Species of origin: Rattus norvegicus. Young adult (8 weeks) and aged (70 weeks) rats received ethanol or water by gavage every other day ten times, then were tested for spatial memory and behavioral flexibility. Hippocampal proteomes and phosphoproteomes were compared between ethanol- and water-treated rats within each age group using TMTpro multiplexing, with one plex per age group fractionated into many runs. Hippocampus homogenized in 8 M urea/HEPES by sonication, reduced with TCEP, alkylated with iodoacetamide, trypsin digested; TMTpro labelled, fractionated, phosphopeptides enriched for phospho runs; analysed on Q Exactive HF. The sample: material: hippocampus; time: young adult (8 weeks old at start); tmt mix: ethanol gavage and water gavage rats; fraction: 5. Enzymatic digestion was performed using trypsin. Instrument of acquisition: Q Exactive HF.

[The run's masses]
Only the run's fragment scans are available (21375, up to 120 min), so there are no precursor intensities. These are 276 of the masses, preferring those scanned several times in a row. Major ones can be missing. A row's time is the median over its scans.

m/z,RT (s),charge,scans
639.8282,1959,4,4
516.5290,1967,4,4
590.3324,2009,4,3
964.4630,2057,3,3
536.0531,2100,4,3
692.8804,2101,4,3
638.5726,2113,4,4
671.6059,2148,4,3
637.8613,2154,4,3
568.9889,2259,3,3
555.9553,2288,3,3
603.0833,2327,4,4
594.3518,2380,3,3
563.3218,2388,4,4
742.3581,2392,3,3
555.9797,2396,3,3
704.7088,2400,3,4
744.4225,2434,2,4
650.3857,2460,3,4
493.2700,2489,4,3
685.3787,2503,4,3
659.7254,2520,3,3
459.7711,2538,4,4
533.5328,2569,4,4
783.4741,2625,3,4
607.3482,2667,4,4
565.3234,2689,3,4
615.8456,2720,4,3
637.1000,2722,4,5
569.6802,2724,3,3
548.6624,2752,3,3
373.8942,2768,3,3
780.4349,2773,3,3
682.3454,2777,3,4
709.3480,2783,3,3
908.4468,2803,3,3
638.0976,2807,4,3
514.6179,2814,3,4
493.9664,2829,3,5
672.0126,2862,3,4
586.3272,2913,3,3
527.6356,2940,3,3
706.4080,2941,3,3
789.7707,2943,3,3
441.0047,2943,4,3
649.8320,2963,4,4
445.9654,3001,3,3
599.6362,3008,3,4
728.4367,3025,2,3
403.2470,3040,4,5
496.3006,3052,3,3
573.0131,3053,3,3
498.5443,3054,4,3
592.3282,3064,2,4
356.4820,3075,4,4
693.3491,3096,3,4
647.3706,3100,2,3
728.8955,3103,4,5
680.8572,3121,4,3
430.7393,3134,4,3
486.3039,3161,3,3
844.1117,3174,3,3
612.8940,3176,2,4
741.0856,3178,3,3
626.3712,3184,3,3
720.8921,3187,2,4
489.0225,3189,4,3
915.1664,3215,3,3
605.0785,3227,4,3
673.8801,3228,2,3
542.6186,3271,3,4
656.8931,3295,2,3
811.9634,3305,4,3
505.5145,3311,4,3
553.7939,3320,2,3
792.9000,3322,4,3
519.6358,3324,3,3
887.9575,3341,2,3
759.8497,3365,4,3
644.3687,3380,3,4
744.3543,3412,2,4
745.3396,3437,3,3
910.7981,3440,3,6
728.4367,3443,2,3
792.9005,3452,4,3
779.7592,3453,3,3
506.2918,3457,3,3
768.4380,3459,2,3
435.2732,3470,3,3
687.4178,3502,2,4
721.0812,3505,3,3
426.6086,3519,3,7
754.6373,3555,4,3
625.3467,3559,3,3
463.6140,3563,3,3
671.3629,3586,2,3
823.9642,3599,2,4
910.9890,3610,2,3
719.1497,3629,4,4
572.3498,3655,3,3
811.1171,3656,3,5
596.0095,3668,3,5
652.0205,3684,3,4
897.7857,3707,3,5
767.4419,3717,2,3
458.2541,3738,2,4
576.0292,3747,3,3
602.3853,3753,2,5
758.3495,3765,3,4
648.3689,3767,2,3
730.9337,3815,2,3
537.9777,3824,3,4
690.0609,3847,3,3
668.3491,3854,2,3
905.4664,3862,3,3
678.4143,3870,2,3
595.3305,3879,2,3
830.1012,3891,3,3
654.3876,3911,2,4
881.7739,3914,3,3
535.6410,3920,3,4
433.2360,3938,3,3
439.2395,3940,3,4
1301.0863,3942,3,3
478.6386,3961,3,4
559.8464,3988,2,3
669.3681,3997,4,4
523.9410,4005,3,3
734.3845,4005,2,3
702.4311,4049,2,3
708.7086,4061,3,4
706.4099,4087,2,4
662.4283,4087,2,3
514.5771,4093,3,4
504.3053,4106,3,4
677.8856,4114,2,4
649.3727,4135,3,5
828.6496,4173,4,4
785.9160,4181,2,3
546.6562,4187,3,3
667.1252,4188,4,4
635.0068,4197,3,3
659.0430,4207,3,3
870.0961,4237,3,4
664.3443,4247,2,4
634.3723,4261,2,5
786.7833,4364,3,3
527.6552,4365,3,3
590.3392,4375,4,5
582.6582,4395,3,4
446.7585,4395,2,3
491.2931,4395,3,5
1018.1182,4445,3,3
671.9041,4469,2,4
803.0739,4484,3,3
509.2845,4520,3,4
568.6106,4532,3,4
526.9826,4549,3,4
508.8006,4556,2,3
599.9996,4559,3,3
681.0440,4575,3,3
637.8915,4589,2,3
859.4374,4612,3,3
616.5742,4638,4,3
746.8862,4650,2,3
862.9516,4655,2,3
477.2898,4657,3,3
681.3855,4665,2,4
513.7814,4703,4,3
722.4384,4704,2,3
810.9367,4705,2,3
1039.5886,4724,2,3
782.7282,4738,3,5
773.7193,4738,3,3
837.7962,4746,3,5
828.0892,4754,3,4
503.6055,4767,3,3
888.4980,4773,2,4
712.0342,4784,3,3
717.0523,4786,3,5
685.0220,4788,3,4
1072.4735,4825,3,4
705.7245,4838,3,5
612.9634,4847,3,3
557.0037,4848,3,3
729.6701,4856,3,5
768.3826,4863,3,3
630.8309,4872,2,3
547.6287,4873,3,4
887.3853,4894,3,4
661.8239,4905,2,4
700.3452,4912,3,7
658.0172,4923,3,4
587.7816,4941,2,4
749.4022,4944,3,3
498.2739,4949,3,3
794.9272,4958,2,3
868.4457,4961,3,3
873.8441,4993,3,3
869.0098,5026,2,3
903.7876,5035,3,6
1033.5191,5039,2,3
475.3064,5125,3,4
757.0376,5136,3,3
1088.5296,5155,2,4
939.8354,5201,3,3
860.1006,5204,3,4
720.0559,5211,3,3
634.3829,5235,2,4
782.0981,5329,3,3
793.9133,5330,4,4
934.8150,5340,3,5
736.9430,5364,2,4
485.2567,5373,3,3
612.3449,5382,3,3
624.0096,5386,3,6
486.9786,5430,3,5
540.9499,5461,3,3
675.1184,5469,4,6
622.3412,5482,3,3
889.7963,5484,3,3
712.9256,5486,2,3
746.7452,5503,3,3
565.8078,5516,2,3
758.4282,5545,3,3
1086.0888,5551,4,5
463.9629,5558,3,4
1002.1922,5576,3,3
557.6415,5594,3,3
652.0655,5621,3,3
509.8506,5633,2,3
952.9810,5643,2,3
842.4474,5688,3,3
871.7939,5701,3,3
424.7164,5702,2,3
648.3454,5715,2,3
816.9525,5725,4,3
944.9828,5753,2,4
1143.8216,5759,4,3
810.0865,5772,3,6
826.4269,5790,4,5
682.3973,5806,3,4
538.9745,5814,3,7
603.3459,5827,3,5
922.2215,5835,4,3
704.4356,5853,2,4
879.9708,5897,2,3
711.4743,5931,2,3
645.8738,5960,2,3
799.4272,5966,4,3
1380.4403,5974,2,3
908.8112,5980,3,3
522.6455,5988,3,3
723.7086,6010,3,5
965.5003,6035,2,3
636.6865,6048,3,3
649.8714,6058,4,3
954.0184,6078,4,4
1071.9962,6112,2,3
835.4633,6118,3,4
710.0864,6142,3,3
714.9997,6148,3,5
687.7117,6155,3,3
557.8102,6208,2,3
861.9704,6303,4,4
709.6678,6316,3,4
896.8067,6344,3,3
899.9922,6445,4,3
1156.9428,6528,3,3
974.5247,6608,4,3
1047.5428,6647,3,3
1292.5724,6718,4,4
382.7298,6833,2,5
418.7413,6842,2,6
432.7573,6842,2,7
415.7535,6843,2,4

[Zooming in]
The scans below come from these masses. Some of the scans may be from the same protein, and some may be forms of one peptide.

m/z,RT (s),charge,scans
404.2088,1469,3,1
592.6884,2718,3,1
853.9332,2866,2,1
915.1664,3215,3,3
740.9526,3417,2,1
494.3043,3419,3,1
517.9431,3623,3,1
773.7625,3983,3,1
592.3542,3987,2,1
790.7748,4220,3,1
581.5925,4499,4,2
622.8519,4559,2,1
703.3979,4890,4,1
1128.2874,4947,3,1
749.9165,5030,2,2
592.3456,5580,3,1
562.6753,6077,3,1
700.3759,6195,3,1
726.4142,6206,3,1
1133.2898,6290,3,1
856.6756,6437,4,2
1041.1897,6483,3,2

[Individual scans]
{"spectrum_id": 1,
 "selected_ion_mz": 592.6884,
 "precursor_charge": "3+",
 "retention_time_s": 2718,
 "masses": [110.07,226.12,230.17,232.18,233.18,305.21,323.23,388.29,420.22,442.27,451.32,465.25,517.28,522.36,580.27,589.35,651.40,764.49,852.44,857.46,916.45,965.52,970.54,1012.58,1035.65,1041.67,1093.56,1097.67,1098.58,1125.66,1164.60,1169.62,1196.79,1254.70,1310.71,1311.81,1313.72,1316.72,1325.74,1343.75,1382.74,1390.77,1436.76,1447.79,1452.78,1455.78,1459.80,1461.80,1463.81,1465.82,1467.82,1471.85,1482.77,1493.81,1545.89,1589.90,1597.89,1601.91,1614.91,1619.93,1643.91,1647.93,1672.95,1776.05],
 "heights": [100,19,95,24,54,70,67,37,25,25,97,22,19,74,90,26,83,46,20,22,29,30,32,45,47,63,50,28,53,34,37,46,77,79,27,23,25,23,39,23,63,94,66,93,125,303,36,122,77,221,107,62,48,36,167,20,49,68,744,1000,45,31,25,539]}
Fragment annotation: 1776.05: parent; 451.32: y(1); 580.27: b(2); 651.40: y(3); 1254.70: b(5); 1196.79: y(5); 522.36: y(2); 305.21: cleaved tag; 764.49: y(4); 1012.58: b(3); 1325.74: b(6); 1125.66: b(4); 1097.67: a(4); 1311.81: y(6); 465.25: b(1)
Assignment: (+304.21)-C(+57.02)DK(+304.21)IEAK(+304.21)
Match confidence: very likely
Other candidates: none

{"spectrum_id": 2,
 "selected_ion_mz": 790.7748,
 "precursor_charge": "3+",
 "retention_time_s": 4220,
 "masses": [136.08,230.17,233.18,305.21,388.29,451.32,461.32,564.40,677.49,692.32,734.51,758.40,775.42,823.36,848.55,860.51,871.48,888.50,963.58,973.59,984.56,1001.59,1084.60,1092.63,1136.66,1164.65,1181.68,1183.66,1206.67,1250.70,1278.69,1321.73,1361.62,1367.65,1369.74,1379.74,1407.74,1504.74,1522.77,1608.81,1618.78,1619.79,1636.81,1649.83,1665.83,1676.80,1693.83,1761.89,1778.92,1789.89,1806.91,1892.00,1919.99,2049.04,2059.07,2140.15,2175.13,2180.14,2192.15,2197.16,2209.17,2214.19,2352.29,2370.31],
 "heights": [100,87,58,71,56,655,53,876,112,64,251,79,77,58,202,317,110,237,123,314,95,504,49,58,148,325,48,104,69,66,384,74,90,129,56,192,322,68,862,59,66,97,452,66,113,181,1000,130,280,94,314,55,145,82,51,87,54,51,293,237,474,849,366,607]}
Fragment annotation: 1693.83: b(12); 564.40: y(2); 1522.77: b(10); 451.32: y(1); 2370.31: parent; 1001.59: b(6); 1636.81: b(11); 1278.69: b(8); 1164.65: b(7); 1407.74: b(9); 860.51: a(5); 973.59: a(6); 1806.91: b(13); 1778.92: a(13); 734.51: y(4); 888.50: b(5); 848.55: y(5); 1379.74: a(9); 1676.80: b(12)-NH3; 1136.66: a(7); 1919.99: b(14); 963.58: y(6); 1665.83: a(12); 677.49: y(3); 871.48: b(5)-NH3; 136.08: imm(Y); 1619.79: b(11)-NH3; 984.56: b(6)-NH3; 1789.89: b(13)-NH3; 758.40: b(4)-NH3; 775.42: b(4); 305.21: cleaved tag; 1206.67: y(8); 1504.74: b(10)-H2O; 1250.70: a(8); 1608.81: a(11); 1092.63: y(7); 1369.74: y(9); 1892.00: y(14)-H2O; 461.32: b(1)
Assignment: (+304.21)-RGPC(+57.02)IIYNEDNGIIK(+304.21)
Match confidence: near certain
Other candidates: none

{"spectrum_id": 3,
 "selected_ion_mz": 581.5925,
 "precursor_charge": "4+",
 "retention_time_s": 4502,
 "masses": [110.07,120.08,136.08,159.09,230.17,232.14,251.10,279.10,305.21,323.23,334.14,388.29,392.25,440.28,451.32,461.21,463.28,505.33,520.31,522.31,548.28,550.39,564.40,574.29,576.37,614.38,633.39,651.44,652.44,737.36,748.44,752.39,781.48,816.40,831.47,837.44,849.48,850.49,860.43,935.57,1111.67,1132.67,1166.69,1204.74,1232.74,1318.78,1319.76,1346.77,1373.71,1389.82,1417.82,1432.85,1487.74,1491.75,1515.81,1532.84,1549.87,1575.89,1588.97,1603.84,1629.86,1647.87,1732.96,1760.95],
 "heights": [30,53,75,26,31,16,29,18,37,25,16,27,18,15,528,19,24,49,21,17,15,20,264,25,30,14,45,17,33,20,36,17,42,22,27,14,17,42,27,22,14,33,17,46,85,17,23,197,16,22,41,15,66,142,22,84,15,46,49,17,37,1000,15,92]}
Fragment annotation: 451.32: y(1); 564.40: y(2); 505.33: b(2); 305.21: cleaved tag; 1132.67: b(8); 576.37: b(3); 392.25: b(1)
Assignment: (+304.21)-SLATTRPTVNADDLLK(+304.21)
Match confidence: very likely
Other candidates: none

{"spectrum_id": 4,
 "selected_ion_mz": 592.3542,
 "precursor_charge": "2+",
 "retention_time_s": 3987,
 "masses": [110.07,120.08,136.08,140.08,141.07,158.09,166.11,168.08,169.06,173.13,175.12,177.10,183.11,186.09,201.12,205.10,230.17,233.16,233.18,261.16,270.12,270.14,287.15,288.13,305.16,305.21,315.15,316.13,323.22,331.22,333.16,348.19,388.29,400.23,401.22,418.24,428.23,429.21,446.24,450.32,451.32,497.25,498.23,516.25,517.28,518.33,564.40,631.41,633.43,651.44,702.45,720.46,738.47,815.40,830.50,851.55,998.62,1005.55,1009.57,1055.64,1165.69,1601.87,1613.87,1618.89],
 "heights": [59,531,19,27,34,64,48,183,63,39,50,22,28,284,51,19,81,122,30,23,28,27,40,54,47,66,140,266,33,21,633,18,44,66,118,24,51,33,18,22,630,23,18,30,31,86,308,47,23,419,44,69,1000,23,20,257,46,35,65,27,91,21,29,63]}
Fragment annotation: 738.47: y(4); 333.16: b(3); 451.32: y(1); 120.08: imm(F); 651.44: y(3); 564.40: y(2); 186.09: b(2); 316.13: b(3)-NH3; 851.55: y(5); 168.08: b(2)-H2O; 315.15: b(3)-H2O; 233.16: int. FI-CO; 720.46: y(4)-H2O; 305.21: cleaved tag; 158.09: a(2); 169.06: b(2)-NH3; 201.12: int. IS; 428.23: b(4)-H2O; 305.16: a(3); 998.62: y(6); 173.13: int. IS-CO; 429.21: b(4)-NH3; 516.25: b(5)-NH3; 183.11: int. IS-H2O; 1055.64: y(7); 418.24: a(4); 633.43: y(3)-H2O; 261.16: int. FI; 177.10: int. GF-CO; 205.10: int. GF; 348.19: int. FIS; 446.24: b(4)
Assignment: QGFISSLK(+304.21)
Match confidence: near certain
Other candidates: none

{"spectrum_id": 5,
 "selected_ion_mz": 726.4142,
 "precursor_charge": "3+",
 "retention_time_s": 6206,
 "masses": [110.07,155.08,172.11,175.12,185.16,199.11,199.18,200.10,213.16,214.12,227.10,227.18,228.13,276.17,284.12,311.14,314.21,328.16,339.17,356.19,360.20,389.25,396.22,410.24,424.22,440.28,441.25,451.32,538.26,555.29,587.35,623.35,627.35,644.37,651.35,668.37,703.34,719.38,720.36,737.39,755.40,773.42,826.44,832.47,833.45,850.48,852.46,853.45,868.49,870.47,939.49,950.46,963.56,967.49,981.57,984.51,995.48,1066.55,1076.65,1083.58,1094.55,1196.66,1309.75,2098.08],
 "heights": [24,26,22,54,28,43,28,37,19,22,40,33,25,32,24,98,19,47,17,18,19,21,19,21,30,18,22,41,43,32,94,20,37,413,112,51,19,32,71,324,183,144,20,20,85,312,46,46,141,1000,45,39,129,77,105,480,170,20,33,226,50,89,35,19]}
Fragment annotation: 870.47: y(8); 984.51: y(9); 644.37: y(6); 737.39: b(7)-H2O; 850.48: b(8)-H2O; 1083.58: y(10); 755.40: b(7); 773.42: y(7); 868.49: b(8); 963.56: b(9)-H2O; 651.35: b(6)-NH3; 981.57: b(9); 311.14: b(3)-NH3; 587.35: y(5); 1196.66: y(11); 967.49: y(9)-NH3; 175.12: y(1); 668.37: b(6); 328.16: b(3); 853.45: y(8)-NH3; 852.46: y(8)-H2O; 538.26: b(5)-NH3; 199.11: int. PT; 227.10: int. PE; 627.35: y(6)-NH3; 200.10: b(2); 1309.75: y(12); 1076.65: b(10)-H2O; 227.18: int. IL; 555.29: b(5); 276.17: y(2); 424.22: b(4)-NH3; 199.18: int. IL-CO; 185.16: int. LV-CO; 155.08: int. GP; 228.13: int. LN; 284.12: int. PEG; 214.12: int. VN; 441.25: b(4); 172.11: a(2); 389.25: y(3); 1066.55: y(10)-NH3; 213.16: int. LV; 314.21: int. LSI; 356.19: int. QLN; 440.28: int. LLVN
Assignment: QAQLNLSILLVNPEGPTLTR
Match confidence: near certain
Other candidates: none

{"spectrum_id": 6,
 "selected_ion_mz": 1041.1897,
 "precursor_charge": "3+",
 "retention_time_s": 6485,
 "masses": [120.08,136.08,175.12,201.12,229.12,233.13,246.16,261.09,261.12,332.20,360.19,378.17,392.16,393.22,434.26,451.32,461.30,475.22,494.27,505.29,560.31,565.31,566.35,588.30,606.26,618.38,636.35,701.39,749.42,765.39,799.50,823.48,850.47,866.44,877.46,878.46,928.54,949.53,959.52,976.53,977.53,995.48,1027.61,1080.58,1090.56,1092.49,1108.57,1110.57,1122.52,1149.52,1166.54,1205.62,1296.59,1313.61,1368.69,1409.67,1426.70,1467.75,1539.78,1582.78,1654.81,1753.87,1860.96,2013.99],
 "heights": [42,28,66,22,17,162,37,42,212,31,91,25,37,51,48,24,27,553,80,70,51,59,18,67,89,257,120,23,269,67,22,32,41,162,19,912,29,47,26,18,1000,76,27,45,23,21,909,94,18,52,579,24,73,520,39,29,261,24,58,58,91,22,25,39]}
Fragment annotation: 977.53: b(6); 878.46: b(5); 1108.57: b(7); 1166.54: y(11); 475.22: int. PYVD; 1313.61: y(12); 749.42: b(4); 1426.70: y(13); 618.38: b(3); 261.12: int. PY; 233.13: int. PY-CO; 866.44: y(8); 636.35: y(6); 1654.81: y(15); 360.19: int. PYV; 494.27: y(4); 995.48: y(9); 1296.59: y(12)-NH3; 505.29: b(2); 765.39: y(7); 588.30: int. PYVDI; 175.12: y(1); 565.31: y(5); 1539.78: y(14); 1582.78: b(11); 1149.52: y(11)-NH3; 393.22: y(3); 434.26: b(1); 949.53: a(6); 1080.58: a(7); 261.09: int. ME; 120.08: imm(F); 850.47: a(5); 2013.99: y(18); 1368.69: b(9); 246.16: y(2); 392.16: int. MPY; 1409.67: y(13)-NH3; 136.08: imm(Y); 959.52: b(6)-H2O; 378.17: int. YVD; 1467.75: b(10); 1205.62: b(8); 701.39: int. PYVDIL; 1090.56: b(7)-H2O; 201.12: int. EV-CO; 1753.87: y(16); 1092.49: y(10)-NH3; 229.12: int. EV
Assignment: (+304.21)-EALMEVMPYVDILFGNETEAATFAR
Match confidence: near certain
Other candidates: none

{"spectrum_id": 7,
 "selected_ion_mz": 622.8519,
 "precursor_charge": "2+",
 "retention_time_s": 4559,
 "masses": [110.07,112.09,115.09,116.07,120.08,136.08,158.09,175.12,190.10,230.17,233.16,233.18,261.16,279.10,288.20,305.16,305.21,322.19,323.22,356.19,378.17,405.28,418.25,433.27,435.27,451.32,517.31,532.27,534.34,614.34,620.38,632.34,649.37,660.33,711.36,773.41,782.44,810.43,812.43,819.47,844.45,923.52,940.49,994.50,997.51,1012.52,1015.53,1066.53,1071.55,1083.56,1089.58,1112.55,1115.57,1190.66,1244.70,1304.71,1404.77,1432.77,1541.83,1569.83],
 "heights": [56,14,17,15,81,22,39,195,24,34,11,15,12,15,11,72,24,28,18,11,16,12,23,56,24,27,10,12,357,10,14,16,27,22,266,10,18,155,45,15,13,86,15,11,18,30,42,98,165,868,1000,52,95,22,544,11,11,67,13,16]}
Fragment annotation: 1244.70: parent; 534.34: y(4); 711.36: b(3); 175.12: y(1); 810.43: b(4); 923.52: b(5); 120.08: imm(F); 305.16: y(2)-NH3; 433.27: b(1); 812.43: y(6); 158.09: y(1)-NH3; 322.19: y(2); 649.37: y(5); 435.27: y(3); 305.21: cleaved tag; 418.25: y(3)-NH3; 136.08: imm(Y); 782.44: a(4); 632.34: y(5)-NH3; 378.17: int. YDV; 112.09: imm(R-NH3); 405.28: a(1); 517.31: y(4)-NH3; 614.34: parent-NH3++
Assignment: (+304.21)-QYDVLFR
Match confidence: near certain
Other candidates: none

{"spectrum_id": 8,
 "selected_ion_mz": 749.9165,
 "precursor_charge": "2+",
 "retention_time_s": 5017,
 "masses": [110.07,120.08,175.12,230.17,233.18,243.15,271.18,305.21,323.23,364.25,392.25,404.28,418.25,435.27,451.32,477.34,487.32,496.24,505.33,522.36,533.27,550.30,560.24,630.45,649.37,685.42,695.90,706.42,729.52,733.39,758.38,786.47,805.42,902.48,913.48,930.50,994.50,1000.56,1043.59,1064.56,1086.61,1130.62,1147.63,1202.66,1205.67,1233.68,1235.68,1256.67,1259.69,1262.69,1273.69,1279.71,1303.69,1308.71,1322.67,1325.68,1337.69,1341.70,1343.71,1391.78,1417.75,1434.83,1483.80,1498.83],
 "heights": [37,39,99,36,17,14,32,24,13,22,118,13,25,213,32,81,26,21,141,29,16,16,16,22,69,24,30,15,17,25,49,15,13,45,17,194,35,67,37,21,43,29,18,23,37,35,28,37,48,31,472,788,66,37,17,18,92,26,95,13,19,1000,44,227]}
Fragment annotation: 1498.83: parent; 435.27: y(3); 930.50: y(8)-CH4SO; 505.33: b(2); 392.25: b(1); 175.12: y(1); 477.34: a(2); 649.37: y(5); 1000.56: b(7)-CH4SO; 120.08: imm(F); 1043.59: y(9)-CH4SO; 994.50: y(8); 271.18: y(2)-NH3; 487.32: b(2)-H2O; 733.39: y(6)-NH3; 418.25: y(3)-NH3; 305.21: cleaved tag; 685.42: b(4)-CH4SO; 364.25: a(1); 1064.56: b(7); 1147.63: b(8)-CH4SO; 533.27: y(4)-NH3; 550.30: y(4); 786.47: b(5)-CH4SO
Assignment: (+304.21)-SIPM(+15.99)TVDFIR
Match confidence: near certain
Other candidates: none

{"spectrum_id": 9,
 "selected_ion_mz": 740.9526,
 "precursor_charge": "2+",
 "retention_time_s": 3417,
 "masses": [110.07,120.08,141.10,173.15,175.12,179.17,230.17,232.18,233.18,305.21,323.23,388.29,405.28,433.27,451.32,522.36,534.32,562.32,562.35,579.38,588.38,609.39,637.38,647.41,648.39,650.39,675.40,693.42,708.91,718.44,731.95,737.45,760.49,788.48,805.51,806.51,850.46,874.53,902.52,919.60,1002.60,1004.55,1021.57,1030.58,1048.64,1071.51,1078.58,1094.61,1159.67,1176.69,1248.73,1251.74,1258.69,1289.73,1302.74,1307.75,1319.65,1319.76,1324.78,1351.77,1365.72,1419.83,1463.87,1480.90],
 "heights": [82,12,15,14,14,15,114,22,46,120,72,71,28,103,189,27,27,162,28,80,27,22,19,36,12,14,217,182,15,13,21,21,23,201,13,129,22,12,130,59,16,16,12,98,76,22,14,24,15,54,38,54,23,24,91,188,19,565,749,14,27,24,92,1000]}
Fragment annotation: 1480.90: parent; 675.40: b(3); 788.48: b(4); 451.32: y(1); 693.42: y(3); 562.32: b(2); 902.52: b(5); 806.51: y(4); 305.21: cleaved tag; 433.27: b(1); 1030.58: b(6); 579.38: y(2); 1048.64: y(6); 919.60: y(5); 647.41: a(3); 405.28: a(1); 562.35: y(2)-NH3; 534.32: a(2); 760.49: a(4); 731.95: parent-H2O++; 1002.60: a(6); 874.53: a(5)
Assignment: (+304.21)-QELLNQK(+304.21)
Match confidence: near certain
Other candidates: none

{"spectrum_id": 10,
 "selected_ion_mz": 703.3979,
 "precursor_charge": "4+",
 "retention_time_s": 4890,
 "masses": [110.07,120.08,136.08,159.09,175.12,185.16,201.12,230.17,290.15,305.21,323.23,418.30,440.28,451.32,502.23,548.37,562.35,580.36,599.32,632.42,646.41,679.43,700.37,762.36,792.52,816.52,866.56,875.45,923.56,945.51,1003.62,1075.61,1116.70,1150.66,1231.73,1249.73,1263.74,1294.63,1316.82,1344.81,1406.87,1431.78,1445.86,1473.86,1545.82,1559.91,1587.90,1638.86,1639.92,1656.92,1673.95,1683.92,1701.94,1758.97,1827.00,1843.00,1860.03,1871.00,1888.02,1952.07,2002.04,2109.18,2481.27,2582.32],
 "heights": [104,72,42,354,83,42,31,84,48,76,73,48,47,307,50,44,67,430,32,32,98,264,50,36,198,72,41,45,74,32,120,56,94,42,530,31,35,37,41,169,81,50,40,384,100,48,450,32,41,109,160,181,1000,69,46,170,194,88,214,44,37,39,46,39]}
Fragment annotation: 1701.94: b(9); 1231.73: b(5); 1587.90: b(8); 580.36: y(2); 1473.86: b(7); 159.09: imm(W); 451.32: y(1); 679.43: y(3); 1888.02: b(10); 792.52: y(4); 1860.03: a(10); 1683.92: b(9)-H2O; 1344.81: b(6); 1673.95: a(9); 1003.62: b(3); 110.07: imm(H); 1116.70: b(4); 1871.00: b(10)-NH3; 305.21: cleaved tag; 923.56: y(5); 562.35: y(2)-H2O; 1559.91: a(8); 866.56: b(2); 1316.82: a(6); 1445.86: a(7); 2002.04: b(11)-NH3
Assignment: (+304.21)-EK(+304.21)HLDLENNWMLVEK(+304.21)
Match confidence: near certain
Other candidates: none

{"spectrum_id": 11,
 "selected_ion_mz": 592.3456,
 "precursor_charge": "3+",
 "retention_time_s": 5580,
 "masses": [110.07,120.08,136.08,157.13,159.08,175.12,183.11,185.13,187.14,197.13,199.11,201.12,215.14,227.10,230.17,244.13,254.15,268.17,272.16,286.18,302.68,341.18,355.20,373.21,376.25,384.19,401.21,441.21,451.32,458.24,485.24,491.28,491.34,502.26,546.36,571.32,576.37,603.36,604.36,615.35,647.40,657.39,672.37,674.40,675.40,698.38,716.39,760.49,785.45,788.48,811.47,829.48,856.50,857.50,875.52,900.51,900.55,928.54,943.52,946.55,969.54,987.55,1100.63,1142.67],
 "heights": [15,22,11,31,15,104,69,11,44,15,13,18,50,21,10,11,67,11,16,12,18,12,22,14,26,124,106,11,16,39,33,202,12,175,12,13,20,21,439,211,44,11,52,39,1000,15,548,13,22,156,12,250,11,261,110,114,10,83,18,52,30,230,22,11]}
Fragment annotation: 675.40: b(4); 716.39: y(6); 604.36: b(3); 857.50: b(6)-H2O; 829.48: y(7); 987.55: y(9); 615.35: y(5); 491.28: b(2); 502.26: y(4); 788.48: b(5); 384.19: y(3)-NH3; 900.51: y(8); 875.52: b(6); 401.21: y(3); 175.12: y(1); 928.54: b(7)-H2O; 183.11: int. IS-H2O; 254.15: int. AIS-H2O; 946.55: b(7); 215.14: int. IT; 187.14: int. IT-CO; 647.40: a(4); 485.24: y(4)-NH3; 157.13: int. LA-CO; 969.54: y(9)-H2O; 376.25: b(1); 1100.63: y(10); 227.10: int. PE; 576.37: a(3); 201.12: int. IS; 272.16: int. AIS; 159.08: int. SA; 197.13: int. IT-H2O; 698.38: y(6)-H2O; 373.21: int. SAIT; 199.11: int. TP; 760.49: a(5); 286.18: int. AIT; 811.47: y(7)-H2O; 185.13: int. LA; 1142.67: b(9)-H2O; 268.17: int. AIT-H2O; 657.39: b(4)-H2O
Assignment: (+304.21)-ADLAISAITITPER
Match confidence: near certain
Other candidates: none

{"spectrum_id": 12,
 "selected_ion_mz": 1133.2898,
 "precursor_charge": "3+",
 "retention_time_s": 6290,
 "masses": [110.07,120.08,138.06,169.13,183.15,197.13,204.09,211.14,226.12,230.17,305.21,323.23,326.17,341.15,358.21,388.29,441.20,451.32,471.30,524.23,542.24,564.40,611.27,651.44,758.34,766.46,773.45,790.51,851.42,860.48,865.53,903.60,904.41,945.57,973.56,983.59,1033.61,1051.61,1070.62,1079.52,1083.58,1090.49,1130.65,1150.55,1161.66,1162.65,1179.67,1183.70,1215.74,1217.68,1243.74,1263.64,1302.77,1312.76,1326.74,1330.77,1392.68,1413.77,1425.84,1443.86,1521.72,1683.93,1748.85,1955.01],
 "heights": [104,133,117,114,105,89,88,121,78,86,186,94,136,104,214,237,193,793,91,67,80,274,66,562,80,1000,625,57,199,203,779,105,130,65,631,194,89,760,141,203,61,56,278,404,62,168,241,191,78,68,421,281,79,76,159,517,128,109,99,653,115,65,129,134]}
Fragment annotation: 766.46: y(4); 451.32: y(1); 865.53: y(5); 1051.61: y(6); 1443.86: b(10); 973.56: b(6); 773.45: int. PQDK(+304.21); 651.44: y(3); 1330.77: b(9); 564.40: y(2); 1179.67: y(7); 358.21: int. PIF; 983.59: int. PQDK(+304.21)PI; 441.20: int. PVED; 1183.70: b(8); 305.21: cleaved tag; 1162.65: y(7)-NH3; 1326.74: y(8); 1070.62: b(7); 326.17: int. PVE; 1955.01: y(14); 120.08: imm(F); 211.14: int. PI; 169.13: int. PV-CO; 1413.77: y(9); 183.15: int. PI-CO; 341.15: int. PQD; 1425.84: b(10)-H2O; 471.30: int. PIFL; 197.13: int. PV; 1033.61: y(6)-H2O; 542.24: int. PVEDT; 1302.77: a(9); 226.12: int. PQ; 1312.76: b(9)-H2O; 524.23: b(5)-NH3; 945.57: a(6); 1161.66: y(7)-H2O; 790.51: int. K(+304.21)PIF
Assignment: LSPQDK(+304.21)PIFLPVEDTSFQWVDSLK(+304.21)
Match confidence: near certain
Other candidates: none

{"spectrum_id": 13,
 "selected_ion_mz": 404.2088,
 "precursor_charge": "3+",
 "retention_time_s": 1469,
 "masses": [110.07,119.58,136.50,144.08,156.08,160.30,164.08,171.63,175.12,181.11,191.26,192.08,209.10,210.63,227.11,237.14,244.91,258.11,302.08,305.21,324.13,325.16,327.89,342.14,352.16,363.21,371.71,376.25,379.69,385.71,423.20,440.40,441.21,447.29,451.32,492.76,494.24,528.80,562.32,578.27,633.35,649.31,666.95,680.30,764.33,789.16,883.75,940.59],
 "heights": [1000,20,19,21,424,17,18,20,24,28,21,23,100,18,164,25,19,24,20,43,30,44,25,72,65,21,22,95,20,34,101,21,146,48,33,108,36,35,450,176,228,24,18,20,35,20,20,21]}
Fragment annotation: 110.07: imm(H); 562.32: b(3); 156.08: y(1); 633.35: b(4); 578.27: y(5); 227.11: y(2); 441.21: y(4); 492.76: b(7)++; 423.20: y(4)-H2O; 209.10: y(2)-H2O; 376.25: b(1); 342.14: y(3); 352.16: int. HVD; 447.29: b(2); 325.16: y(6)++; 305.21: cleaved tag; 764.33: y(7); 385.71: b(5)++; 324.13: y(3)-H2O; 237.14: int. HV; 258.11: int. ADA; 649.31: y(6)
Assignment: (+304.21)-AADAHVDAH
Match confidence: near certain
Other candidates: none

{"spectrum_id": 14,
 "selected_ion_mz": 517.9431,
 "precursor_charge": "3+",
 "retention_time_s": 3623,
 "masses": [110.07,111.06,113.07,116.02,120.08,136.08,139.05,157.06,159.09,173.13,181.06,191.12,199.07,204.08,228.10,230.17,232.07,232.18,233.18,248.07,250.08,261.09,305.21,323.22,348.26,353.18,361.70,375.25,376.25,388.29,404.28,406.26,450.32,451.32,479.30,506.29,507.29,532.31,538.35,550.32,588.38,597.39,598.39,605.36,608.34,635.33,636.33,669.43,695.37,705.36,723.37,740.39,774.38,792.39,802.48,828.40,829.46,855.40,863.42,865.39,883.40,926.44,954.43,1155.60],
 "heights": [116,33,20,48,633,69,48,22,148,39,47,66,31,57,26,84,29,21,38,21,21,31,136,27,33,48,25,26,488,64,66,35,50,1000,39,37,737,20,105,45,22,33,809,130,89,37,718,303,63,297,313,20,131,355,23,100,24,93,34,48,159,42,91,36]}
Fragment annotation: 451.32: y(1); 598.39: y(2); 507.29: b(2); 636.33: b(3); 120.08: imm(F); 376.25: b(1); 723.37: b(4); 669.43: y(3); 705.36: b(4)-H2O; 883.40: b(5); 305.21: cleaved tag; 855.40: a(5); 954.43: b(6); 608.34: a(3); 695.37: a(4); 204.08: int. C(+57.02)A-CO; 865.39: b(5)-H2O; 926.44: a(6); 479.30: a(2); 348.26: a(1); 261.09: int. ME; 232.07: int. C(+57.02)A; 829.46: y(4); 248.07: int. SC(+57.02)
Assignment: (+304.21)-AMESC(+57.02)AFK(+304.21)
Match confidence: near certain
Other candidates: none

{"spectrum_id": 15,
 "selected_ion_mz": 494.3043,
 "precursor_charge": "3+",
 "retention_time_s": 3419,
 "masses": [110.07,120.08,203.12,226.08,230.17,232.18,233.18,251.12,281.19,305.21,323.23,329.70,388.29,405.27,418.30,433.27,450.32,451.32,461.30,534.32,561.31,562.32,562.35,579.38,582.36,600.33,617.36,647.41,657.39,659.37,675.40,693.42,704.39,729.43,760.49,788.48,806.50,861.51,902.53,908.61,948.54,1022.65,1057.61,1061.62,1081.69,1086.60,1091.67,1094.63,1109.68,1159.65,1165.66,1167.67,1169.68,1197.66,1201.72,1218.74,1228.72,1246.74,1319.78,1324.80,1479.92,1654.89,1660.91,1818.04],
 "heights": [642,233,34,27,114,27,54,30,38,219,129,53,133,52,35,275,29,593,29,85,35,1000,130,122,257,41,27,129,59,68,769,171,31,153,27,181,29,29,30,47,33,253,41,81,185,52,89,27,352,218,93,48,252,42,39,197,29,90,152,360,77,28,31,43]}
Same neutral mass as scan 9, at another charge and at about the same time. Shared peaks include that scan's b(2), b(3), b(4), b(5), y(1), y(2), y(3) and y(4).
Fragment annotation: 562.32: b(2); 675.40: b(3); 451.32: y(1); 433.27: b(1); 305.21: cleaved tag; 788.48: b(4); 693.42: y(3); 562.35: y(2)-NH3; 647.41: a(3); 579.38: y(2); 534.32: a(2); 657.39: b(3)-H2O; 405.27: a(1); 902.53: b(5); 806.50: y(4); 760.49: a(4)
Assignment: (+304.21)-QELLNQK(+304.21)
Match confidence: near certain
Other candidates: none

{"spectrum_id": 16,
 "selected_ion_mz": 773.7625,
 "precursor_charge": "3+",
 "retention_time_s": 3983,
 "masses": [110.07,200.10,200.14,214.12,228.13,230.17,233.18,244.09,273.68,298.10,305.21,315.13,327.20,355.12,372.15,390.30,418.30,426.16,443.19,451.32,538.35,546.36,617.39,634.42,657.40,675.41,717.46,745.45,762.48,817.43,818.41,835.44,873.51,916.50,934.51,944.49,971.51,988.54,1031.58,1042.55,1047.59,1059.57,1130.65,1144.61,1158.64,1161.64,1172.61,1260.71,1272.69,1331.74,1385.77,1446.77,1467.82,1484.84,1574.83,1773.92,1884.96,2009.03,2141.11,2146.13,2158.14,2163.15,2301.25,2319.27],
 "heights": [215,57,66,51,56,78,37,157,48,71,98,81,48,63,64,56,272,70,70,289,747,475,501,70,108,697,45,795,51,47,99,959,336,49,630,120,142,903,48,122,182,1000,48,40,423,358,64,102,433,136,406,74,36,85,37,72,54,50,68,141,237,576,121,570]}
Fragment annotation: 1059.57: b(7); 835.44: y(4); 988.54: b(6); 745.45: b(4); 538.35: y(2); 675.41: y(3); 934.51: y(5); 2319.27: parent; 617.39: b(3); 546.36: b(2); 1272.69: b(9); 1158.64: b(8); 1385.77: b(10); 1161.64: y(7); 873.51: b(5); 451.32: y(1); 418.30: b(1); 110.07: imm(H); 1047.59: y(6); 244.09: int. QD; 971.51: b(6)-NH3; 1331.74: y(9); 1042.55: b(7)-NH3; 657.40: y(3)-H2O; 1260.71: y(8); 818.41: y(4)-NH3; 305.21: cleaved tag; 1484.84: b(11); 315.13: int. QDA; 1446.77: y(10); 1773.92: y(13); 298.10: int. C(+57.02)H; 443.19: int. AQQD; 200.14: int. NI-CO; 372.15: int. QQD; 200.10: int. QA; 390.30: a(1); 228.13: int. NI; 1884.96: y(14)-NH3; 214.12: int. VN; 916.50: y(5)-H2O; 1031.58: a(7); 327.20: int. VNI; 1130.65: a(8); 817.43: y(4)-H2O; 717.46: a(4); 1144.61: y(7)-NH3; 1574.83: y(11); 1467.82: b(11)-NH3
Assignment: (+304.21)-LQAQQDAVNIVC(+57.02)HSK(+304.21)
Match confidence: near certain
Other candidates: none

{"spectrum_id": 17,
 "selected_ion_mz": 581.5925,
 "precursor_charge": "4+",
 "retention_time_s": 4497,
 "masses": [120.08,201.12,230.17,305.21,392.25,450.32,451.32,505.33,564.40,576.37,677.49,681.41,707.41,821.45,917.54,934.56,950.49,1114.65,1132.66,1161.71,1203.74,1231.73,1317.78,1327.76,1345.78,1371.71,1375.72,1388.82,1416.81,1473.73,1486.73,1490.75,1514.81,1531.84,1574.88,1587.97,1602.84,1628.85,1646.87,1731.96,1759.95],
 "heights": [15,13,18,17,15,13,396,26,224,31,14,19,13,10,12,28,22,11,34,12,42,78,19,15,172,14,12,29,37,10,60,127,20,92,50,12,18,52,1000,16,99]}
Same precursor as scan 3 and at about the same time. Recurring here: scan 3's b(1), b(2), b(3), b(8), y(1) and y(2).
Fragment annotation: 1646.87: b(13); 451.32: y(1); 564.40: y(2); 1345.78: b(10); 1759.95: b(14); 1531.84: b(12); 1231.73: b(9); 1628.85: b(13)-H2O; 1203.74: a(9); 1416.81: b(11); 1132.66: b(8); 576.37: b(3); 1388.82: a(11); 934.56: b(6); 505.33: b(2); 1514.81: b(12)-NH3; 1317.78: a(10); 305.21: cleaved tag; 1731.96: a(14); 1327.76: b(10)-H2O; 392.25: b(1); 677.49: y(3); 201.12: int. TV; 917.54: b(6)-NH3; 1114.65: b(8)-H2O
Assignment: (+304.21)-SLATTRPTVNADDLLK(+304.21)
Match confidence: near certain
Other candidates: none

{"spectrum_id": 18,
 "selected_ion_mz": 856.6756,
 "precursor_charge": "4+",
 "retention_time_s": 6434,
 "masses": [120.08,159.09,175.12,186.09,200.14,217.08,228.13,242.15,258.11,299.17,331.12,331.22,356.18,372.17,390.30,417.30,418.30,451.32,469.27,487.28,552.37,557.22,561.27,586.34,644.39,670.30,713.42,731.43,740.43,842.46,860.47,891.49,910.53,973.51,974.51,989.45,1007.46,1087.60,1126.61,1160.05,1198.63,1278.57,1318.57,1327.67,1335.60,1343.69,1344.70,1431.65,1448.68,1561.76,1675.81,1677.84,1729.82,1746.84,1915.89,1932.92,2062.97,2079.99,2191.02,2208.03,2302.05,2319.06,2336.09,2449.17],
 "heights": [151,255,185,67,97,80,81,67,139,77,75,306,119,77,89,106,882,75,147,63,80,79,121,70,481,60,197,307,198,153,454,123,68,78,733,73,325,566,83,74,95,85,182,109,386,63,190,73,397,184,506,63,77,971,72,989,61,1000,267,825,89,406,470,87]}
Fragment annotation: 2079.99: y(18); 1932.92: y(17); 1746.84: y(16); 418.30: b(1); 974.51: b(6); 1087.60: b(7); 1675.81: y(15); 644.39: b(3); 860.47: b(5); 2319.06: y(20)-H2O; 1448.68: y(13); 1335.60: y(12); 1007.46: y(8); 731.43: b(4); 331.22: y(2); 2191.02: y(19)-H2O; 159.09: imm(W); 713.42: b(4)-H2O; 1344.70: b(9); 175.12: y(1); 1561.76: y(14); 1318.57: y(12)-NH3; 842.46: b(5)-H2O; 120.08: imm(F); 258.11: int. QE; 561.27: y(4); 1327.67: b(9)-NH3; 200.14: int. NL-CO; 1198.63: b(8)-NH3; 390.30: a(1); 1278.57: y(11); 228.13: int. NL; 217.08: int. ES; 557.22: int. PESEN; 1729.82: y(16)-NH3; 299.17: int. ANL; 372.17: int. WAN; 331.12: int. SEN; 1160.05: y(20)-H2O++; 1431.65: y(13)-NH3; 989.45: y(8)-H2O; 1915.89: y(17)-NH3; 186.09: int. AN; 242.15: int. LQ; 1677.84: b(11); 2062.97: y(18)-NH3; 670.30: int. PESENL
Assignment: (+304.21)-LPESENLQEFWANLIGGVDMVTDDDRR
Match confidence: near certain
Other candidates: none

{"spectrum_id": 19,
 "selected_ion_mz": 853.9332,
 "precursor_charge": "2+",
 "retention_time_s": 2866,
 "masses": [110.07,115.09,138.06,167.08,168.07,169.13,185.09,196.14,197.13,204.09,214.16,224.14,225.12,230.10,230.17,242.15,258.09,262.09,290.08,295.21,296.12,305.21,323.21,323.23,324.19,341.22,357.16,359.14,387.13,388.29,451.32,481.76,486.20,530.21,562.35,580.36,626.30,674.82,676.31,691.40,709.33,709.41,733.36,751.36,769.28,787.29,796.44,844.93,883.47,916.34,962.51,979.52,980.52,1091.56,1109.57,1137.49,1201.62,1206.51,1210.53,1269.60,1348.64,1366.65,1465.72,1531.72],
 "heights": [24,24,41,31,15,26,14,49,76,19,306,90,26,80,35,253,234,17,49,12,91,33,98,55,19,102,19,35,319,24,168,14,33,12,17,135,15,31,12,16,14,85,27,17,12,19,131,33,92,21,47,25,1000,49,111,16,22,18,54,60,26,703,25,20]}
Fragment annotation: 980.52: y(6); 1366.65: y(9); 387.13: int. PC(+57.02)E; 214.16: a(2); 242.15: b(2); 258.09: int. PC(+57.02); 451.32: y(1); 580.36: y(2); 796.44: y(4); 1109.57: y(7); 341.22: b(3); 323.21: b(3)-H2O; 883.47: y(5); 224.14: b(2)-H2O; 709.41: y(3); 230.10: int. PC(+57.02)-CO; 197.13: int. VP; 1269.60: y(8); 290.08: int. C(+57.02)E; 1091.56: y(7)-H2O; 962.51: y(6)-H2O; 305.21: cleaved tag; 844.93: parent-H2O++; 486.20: int. VPC(+57.02)E; 674.82: y(9)-H2O++; 167.08: int. PS-H2O; 733.36: y(10)++; 169.13: int. VP-CO; 1348.64: y(9)-H2O; 225.12: b(2)-NH3; 1465.72: y(10); 324.19: b(3)-NH3; 357.16: int. VPC(+57.02); 562.35: y(2)-H2O; 262.09: int. C(+57.02)E-CO; 691.40: y(3)-H2O; 626.30: y(8)-H2O++; 481.76: y(6)-H2O++; 709.33: b(6)-H2O; 185.09: int. PS; 530.21: int. PSSEE
Assignment: QIVPC(+57.02)EPSSEEK(+304.21)
Match confidence: near certain
Other candidates: none

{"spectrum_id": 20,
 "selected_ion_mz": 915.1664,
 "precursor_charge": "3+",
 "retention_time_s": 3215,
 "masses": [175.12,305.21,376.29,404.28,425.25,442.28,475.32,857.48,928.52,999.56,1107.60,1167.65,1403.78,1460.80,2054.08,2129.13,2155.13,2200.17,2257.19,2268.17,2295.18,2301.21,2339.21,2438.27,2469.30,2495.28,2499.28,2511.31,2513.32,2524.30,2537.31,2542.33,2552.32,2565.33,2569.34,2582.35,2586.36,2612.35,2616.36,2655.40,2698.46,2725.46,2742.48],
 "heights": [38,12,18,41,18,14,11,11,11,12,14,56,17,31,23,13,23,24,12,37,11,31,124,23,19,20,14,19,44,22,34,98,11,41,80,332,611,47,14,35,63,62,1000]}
Fragment annotation: no ion series assigned
Assignment: none found

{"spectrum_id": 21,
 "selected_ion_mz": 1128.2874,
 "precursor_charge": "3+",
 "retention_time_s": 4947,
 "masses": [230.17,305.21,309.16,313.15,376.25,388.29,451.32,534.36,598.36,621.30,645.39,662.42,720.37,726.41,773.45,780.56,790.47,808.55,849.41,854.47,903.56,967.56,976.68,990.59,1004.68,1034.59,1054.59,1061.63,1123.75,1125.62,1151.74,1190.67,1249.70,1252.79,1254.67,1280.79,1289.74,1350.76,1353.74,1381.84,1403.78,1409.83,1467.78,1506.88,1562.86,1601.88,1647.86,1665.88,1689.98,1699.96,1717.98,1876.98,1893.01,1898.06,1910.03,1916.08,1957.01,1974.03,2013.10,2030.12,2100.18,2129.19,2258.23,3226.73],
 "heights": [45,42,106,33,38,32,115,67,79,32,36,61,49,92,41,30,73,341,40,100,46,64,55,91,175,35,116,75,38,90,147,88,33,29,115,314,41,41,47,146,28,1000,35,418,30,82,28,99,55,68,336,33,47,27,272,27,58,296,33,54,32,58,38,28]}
Fragment annotation: 1409.83: b(7); 1506.88: b(8); 808.55: b(2); 1717.98: b(10); 1280.79: b(6); 1974.03: y(15); 1910.03: y(15)-CH4SO; 1004.68: b(4); 1151.74: b(5); 1381.84: a(7); 1054.59: y(6); 451.32: y(1); 1254.67: y(8); 309.16: int. PPN; 854.47: y(4); 1665.88: y(12); 726.41: y(3); 990.59: y(6)-CH4SO; 1125.62: y(7); 1190.67: y(8)-CH4SO; 1601.88: y(12)-CH4SO; 598.36: y(2); 1061.63: y(7)-CH4SO; 790.47: y(4)-CH4SO; 1699.96: b(10)-H2O; 534.36: y(2)-CH4SO; 967.56: y(5); 662.42: y(3)-CH4SO; 2129.19: b(14); 1957.01: y(15)-NH3; 976.68: a(4); 1689.98: a(10); 2030.12: b(13); 1353.74: y(9); 903.56: y(5)-CH4SO; 305.21: cleaved tag; 1289.74: y(9)-CH4SO; 376.25: b(1); 2258.23: b(15); 1123.75: a(5); 1467.78: y(10); 313.15: int. NPT; 2013.10: b(13)-NH3; 1876.98: y(14); 621.30: int. PPNPTN; 780.56: a(2); 1252.79: a(6); 1403.78: y(10)-CH4SO; 1647.86: y(12)-H2O; 1898.06: b(12)-H2O; 1916.08: b(12)
Assignment: (+304.21)-AK(+304.21)PVFEEPPNPTNVEASLQQM(+15.99)K(+304.21)
Match confidence: near certain
Other candidates: none

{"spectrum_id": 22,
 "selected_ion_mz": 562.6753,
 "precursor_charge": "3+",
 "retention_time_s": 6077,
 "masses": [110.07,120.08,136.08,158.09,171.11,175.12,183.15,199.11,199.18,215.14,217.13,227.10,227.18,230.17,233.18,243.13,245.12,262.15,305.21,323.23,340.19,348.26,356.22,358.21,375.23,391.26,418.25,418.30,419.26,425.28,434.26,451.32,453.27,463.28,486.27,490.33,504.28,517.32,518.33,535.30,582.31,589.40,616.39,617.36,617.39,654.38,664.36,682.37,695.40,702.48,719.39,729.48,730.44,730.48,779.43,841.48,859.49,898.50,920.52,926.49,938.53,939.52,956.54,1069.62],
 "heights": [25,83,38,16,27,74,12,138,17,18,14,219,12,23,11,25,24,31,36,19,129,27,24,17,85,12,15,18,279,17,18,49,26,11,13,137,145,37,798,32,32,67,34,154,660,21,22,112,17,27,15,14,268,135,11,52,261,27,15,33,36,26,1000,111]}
Fragment annotation: 956.54: y(8); 518.33: b(2); 617.39: b(3); 419.26: b(1); 730.44: y(6); 859.49: y(7); 227.10: int. PE; 617.36: y(5); 504.28: y(4); 199.11: int. PE-CO; 490.33: a(2); 730.48: b(4); 340.19: int. LPE; 1069.62: y(9); 375.23: y(3); 175.12: y(1); 589.40: a(3); 841.48: y(7)-H2O; 305.21: cleaved tag; 938.53: y(8)-H2O; 582.31: int. PELIE; 262.15: y(2); 702.48: a(4); 453.27: int. LPEL; 939.52: y(8)-NH3; 243.13: int. EL; 356.22: int. ELI; 245.12: y(2)-NH3; 215.14: int. EL-CO; 358.21: y(3)-NH3; 199.18: int. LI-CO; 695.40: int. PELIEL; 158.09: y(1)-NH3; 486.27: y(4)-H2O; 227.18: int. LI; 391.26: a(1)
Assignment: (+304.21)-NVVLPELIELSR
Match confidence: near certain
Other candidates: none

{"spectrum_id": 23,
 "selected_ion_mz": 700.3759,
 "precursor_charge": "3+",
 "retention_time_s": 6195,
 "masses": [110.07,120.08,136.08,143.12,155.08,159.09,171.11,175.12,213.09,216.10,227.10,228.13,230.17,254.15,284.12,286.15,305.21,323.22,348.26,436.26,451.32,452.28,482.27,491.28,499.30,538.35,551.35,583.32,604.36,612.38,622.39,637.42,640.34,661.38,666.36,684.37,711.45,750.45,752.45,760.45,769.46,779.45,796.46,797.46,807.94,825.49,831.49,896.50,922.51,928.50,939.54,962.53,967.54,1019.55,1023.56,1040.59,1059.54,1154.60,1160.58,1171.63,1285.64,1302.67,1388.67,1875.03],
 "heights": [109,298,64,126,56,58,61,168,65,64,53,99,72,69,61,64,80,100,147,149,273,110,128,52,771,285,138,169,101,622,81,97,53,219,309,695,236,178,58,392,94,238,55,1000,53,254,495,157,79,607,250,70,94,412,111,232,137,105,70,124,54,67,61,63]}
Fragment annotation: 797.46: b(4); 499.30: y(4); 684.37: b(3); 612.38: y(5); 928.50: b(5); 666.36: b(3)-H2O; 120.08: imm(F); 825.49: y(7); 939.54: y(8); 779.45: b(4)-H2O; 711.45: y(6); 1040.59: y(9); 583.32: b(2); 175.12: y(1); 436.26: b(1); 1059.54: b(6); 482.27: y(4)-NH3; 1171.63: y(10); 1023.56: y(9)-NH3; 1154.60: y(10)-NH3; 228.13: int. VQ; 769.46: a(4); 305.21: cleaved tag; 922.51: y(8)-NH3; 1160.58: b(7); 1302.67: y(11); 286.15: y(2)-NH3; 216.10: int. TN; 1388.67: b(9); 1285.64: y(11)-NH3
Assignment: (+304.21)-MFTIMMTNNVLPVQR
Match confidence: near certain
Other candidates: none

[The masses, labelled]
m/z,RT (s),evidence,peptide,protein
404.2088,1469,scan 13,(+304.21)-AADAHVDAH,Adk
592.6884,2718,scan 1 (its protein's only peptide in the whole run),(+304.21)-C(+57.02)DK(+304.21)IEAK(+304.21),Nap1l5 (rests on one peptide)
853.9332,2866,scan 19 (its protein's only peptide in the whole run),QIVPC(+57.02)EPSSEEK(+304.21),Spart (rests on one peptide)
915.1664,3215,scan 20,unknown,-
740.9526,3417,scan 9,(+304.21)-QELLNQK(+304.21),Itsn2
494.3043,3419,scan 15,(+304.21)-QELLNQK(+304.21),Itsn2
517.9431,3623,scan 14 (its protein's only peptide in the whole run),(+304.21)-AMESC(+57.02)AFK(+304.21),Timm22 (rests on one peptide)
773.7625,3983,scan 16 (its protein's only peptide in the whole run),(+304.21)-LQAQQDAVNIVC(+57.02)HSK(+304.21),Psmd4 (rests on one peptide)
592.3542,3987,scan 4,QGFISSLK(+304.21),Sec23ip
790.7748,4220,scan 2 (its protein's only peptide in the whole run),(+304.21)-RGPC(+57.02)IIYNEDNGIIK(+304.21),Rpl4 (rests on one peptide)
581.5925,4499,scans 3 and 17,(+304.21)-SLATTRPTVNADDLLK(+304.21),Vps4a
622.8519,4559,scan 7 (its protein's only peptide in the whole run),(+304.21)-QYDVLFR,Rab15 (rests on one peptide)
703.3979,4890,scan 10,(+304.21)-EK(+304.21)HLDLENNWMLVEK(+304.21),Adk
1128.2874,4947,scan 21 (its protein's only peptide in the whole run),(+304.21)-AK(+304.21)PVFEEPPNPTNVEASLQQM(+15.99)K(+304.21),Tmod2 (rests on one peptide)
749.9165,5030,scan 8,(+304.21)-SIPM(+15.99)TVDFIR,Hprt1
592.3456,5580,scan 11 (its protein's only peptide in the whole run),(+304.21)-ADLAISAITITPER,Grid1 (rests on one peptide)
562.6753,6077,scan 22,(+304.21)-NVVLPELIELSR,Ppp4r4
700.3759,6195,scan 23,(+304.21)-MFTIMMTNNVLPVQR,Ppp4r4
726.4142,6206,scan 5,QAQLNLSILLVNPEGPTLTR,Fasn
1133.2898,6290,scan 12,LSPQDK(+304.21)PIFLPVEDTSFQWVDSLK(+304.21),Fasn
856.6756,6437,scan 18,(+304.21)-LPESENLQEFWANLIGGVDMVTDDDRR,Fasn
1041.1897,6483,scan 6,(+304.21)-EALMEVMPYVDILFGNETEAATFAR,Adk

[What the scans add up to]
- Scans 5, 12 and 18: 3 peptides of Fatty acid synthase (Fasn, P12785). These scans cover residues 13-39, 1400-1423 and 2208-2227 of its 2505 residues.
- Scans 6, 10 and 13: 3 peptides of Adenosine kinase (Adk, Q64640). These scans cover residues 119-127, 163-177 and 224-248 of its 361 residues.
- Scans 22 and 23: 2 peptides of Protein phosphatase 4, regulatory subunit 4 (Ppp4r4, A0A8I6ADF5). These scans cover residues 252-263 and 532-546 of its 972 residues.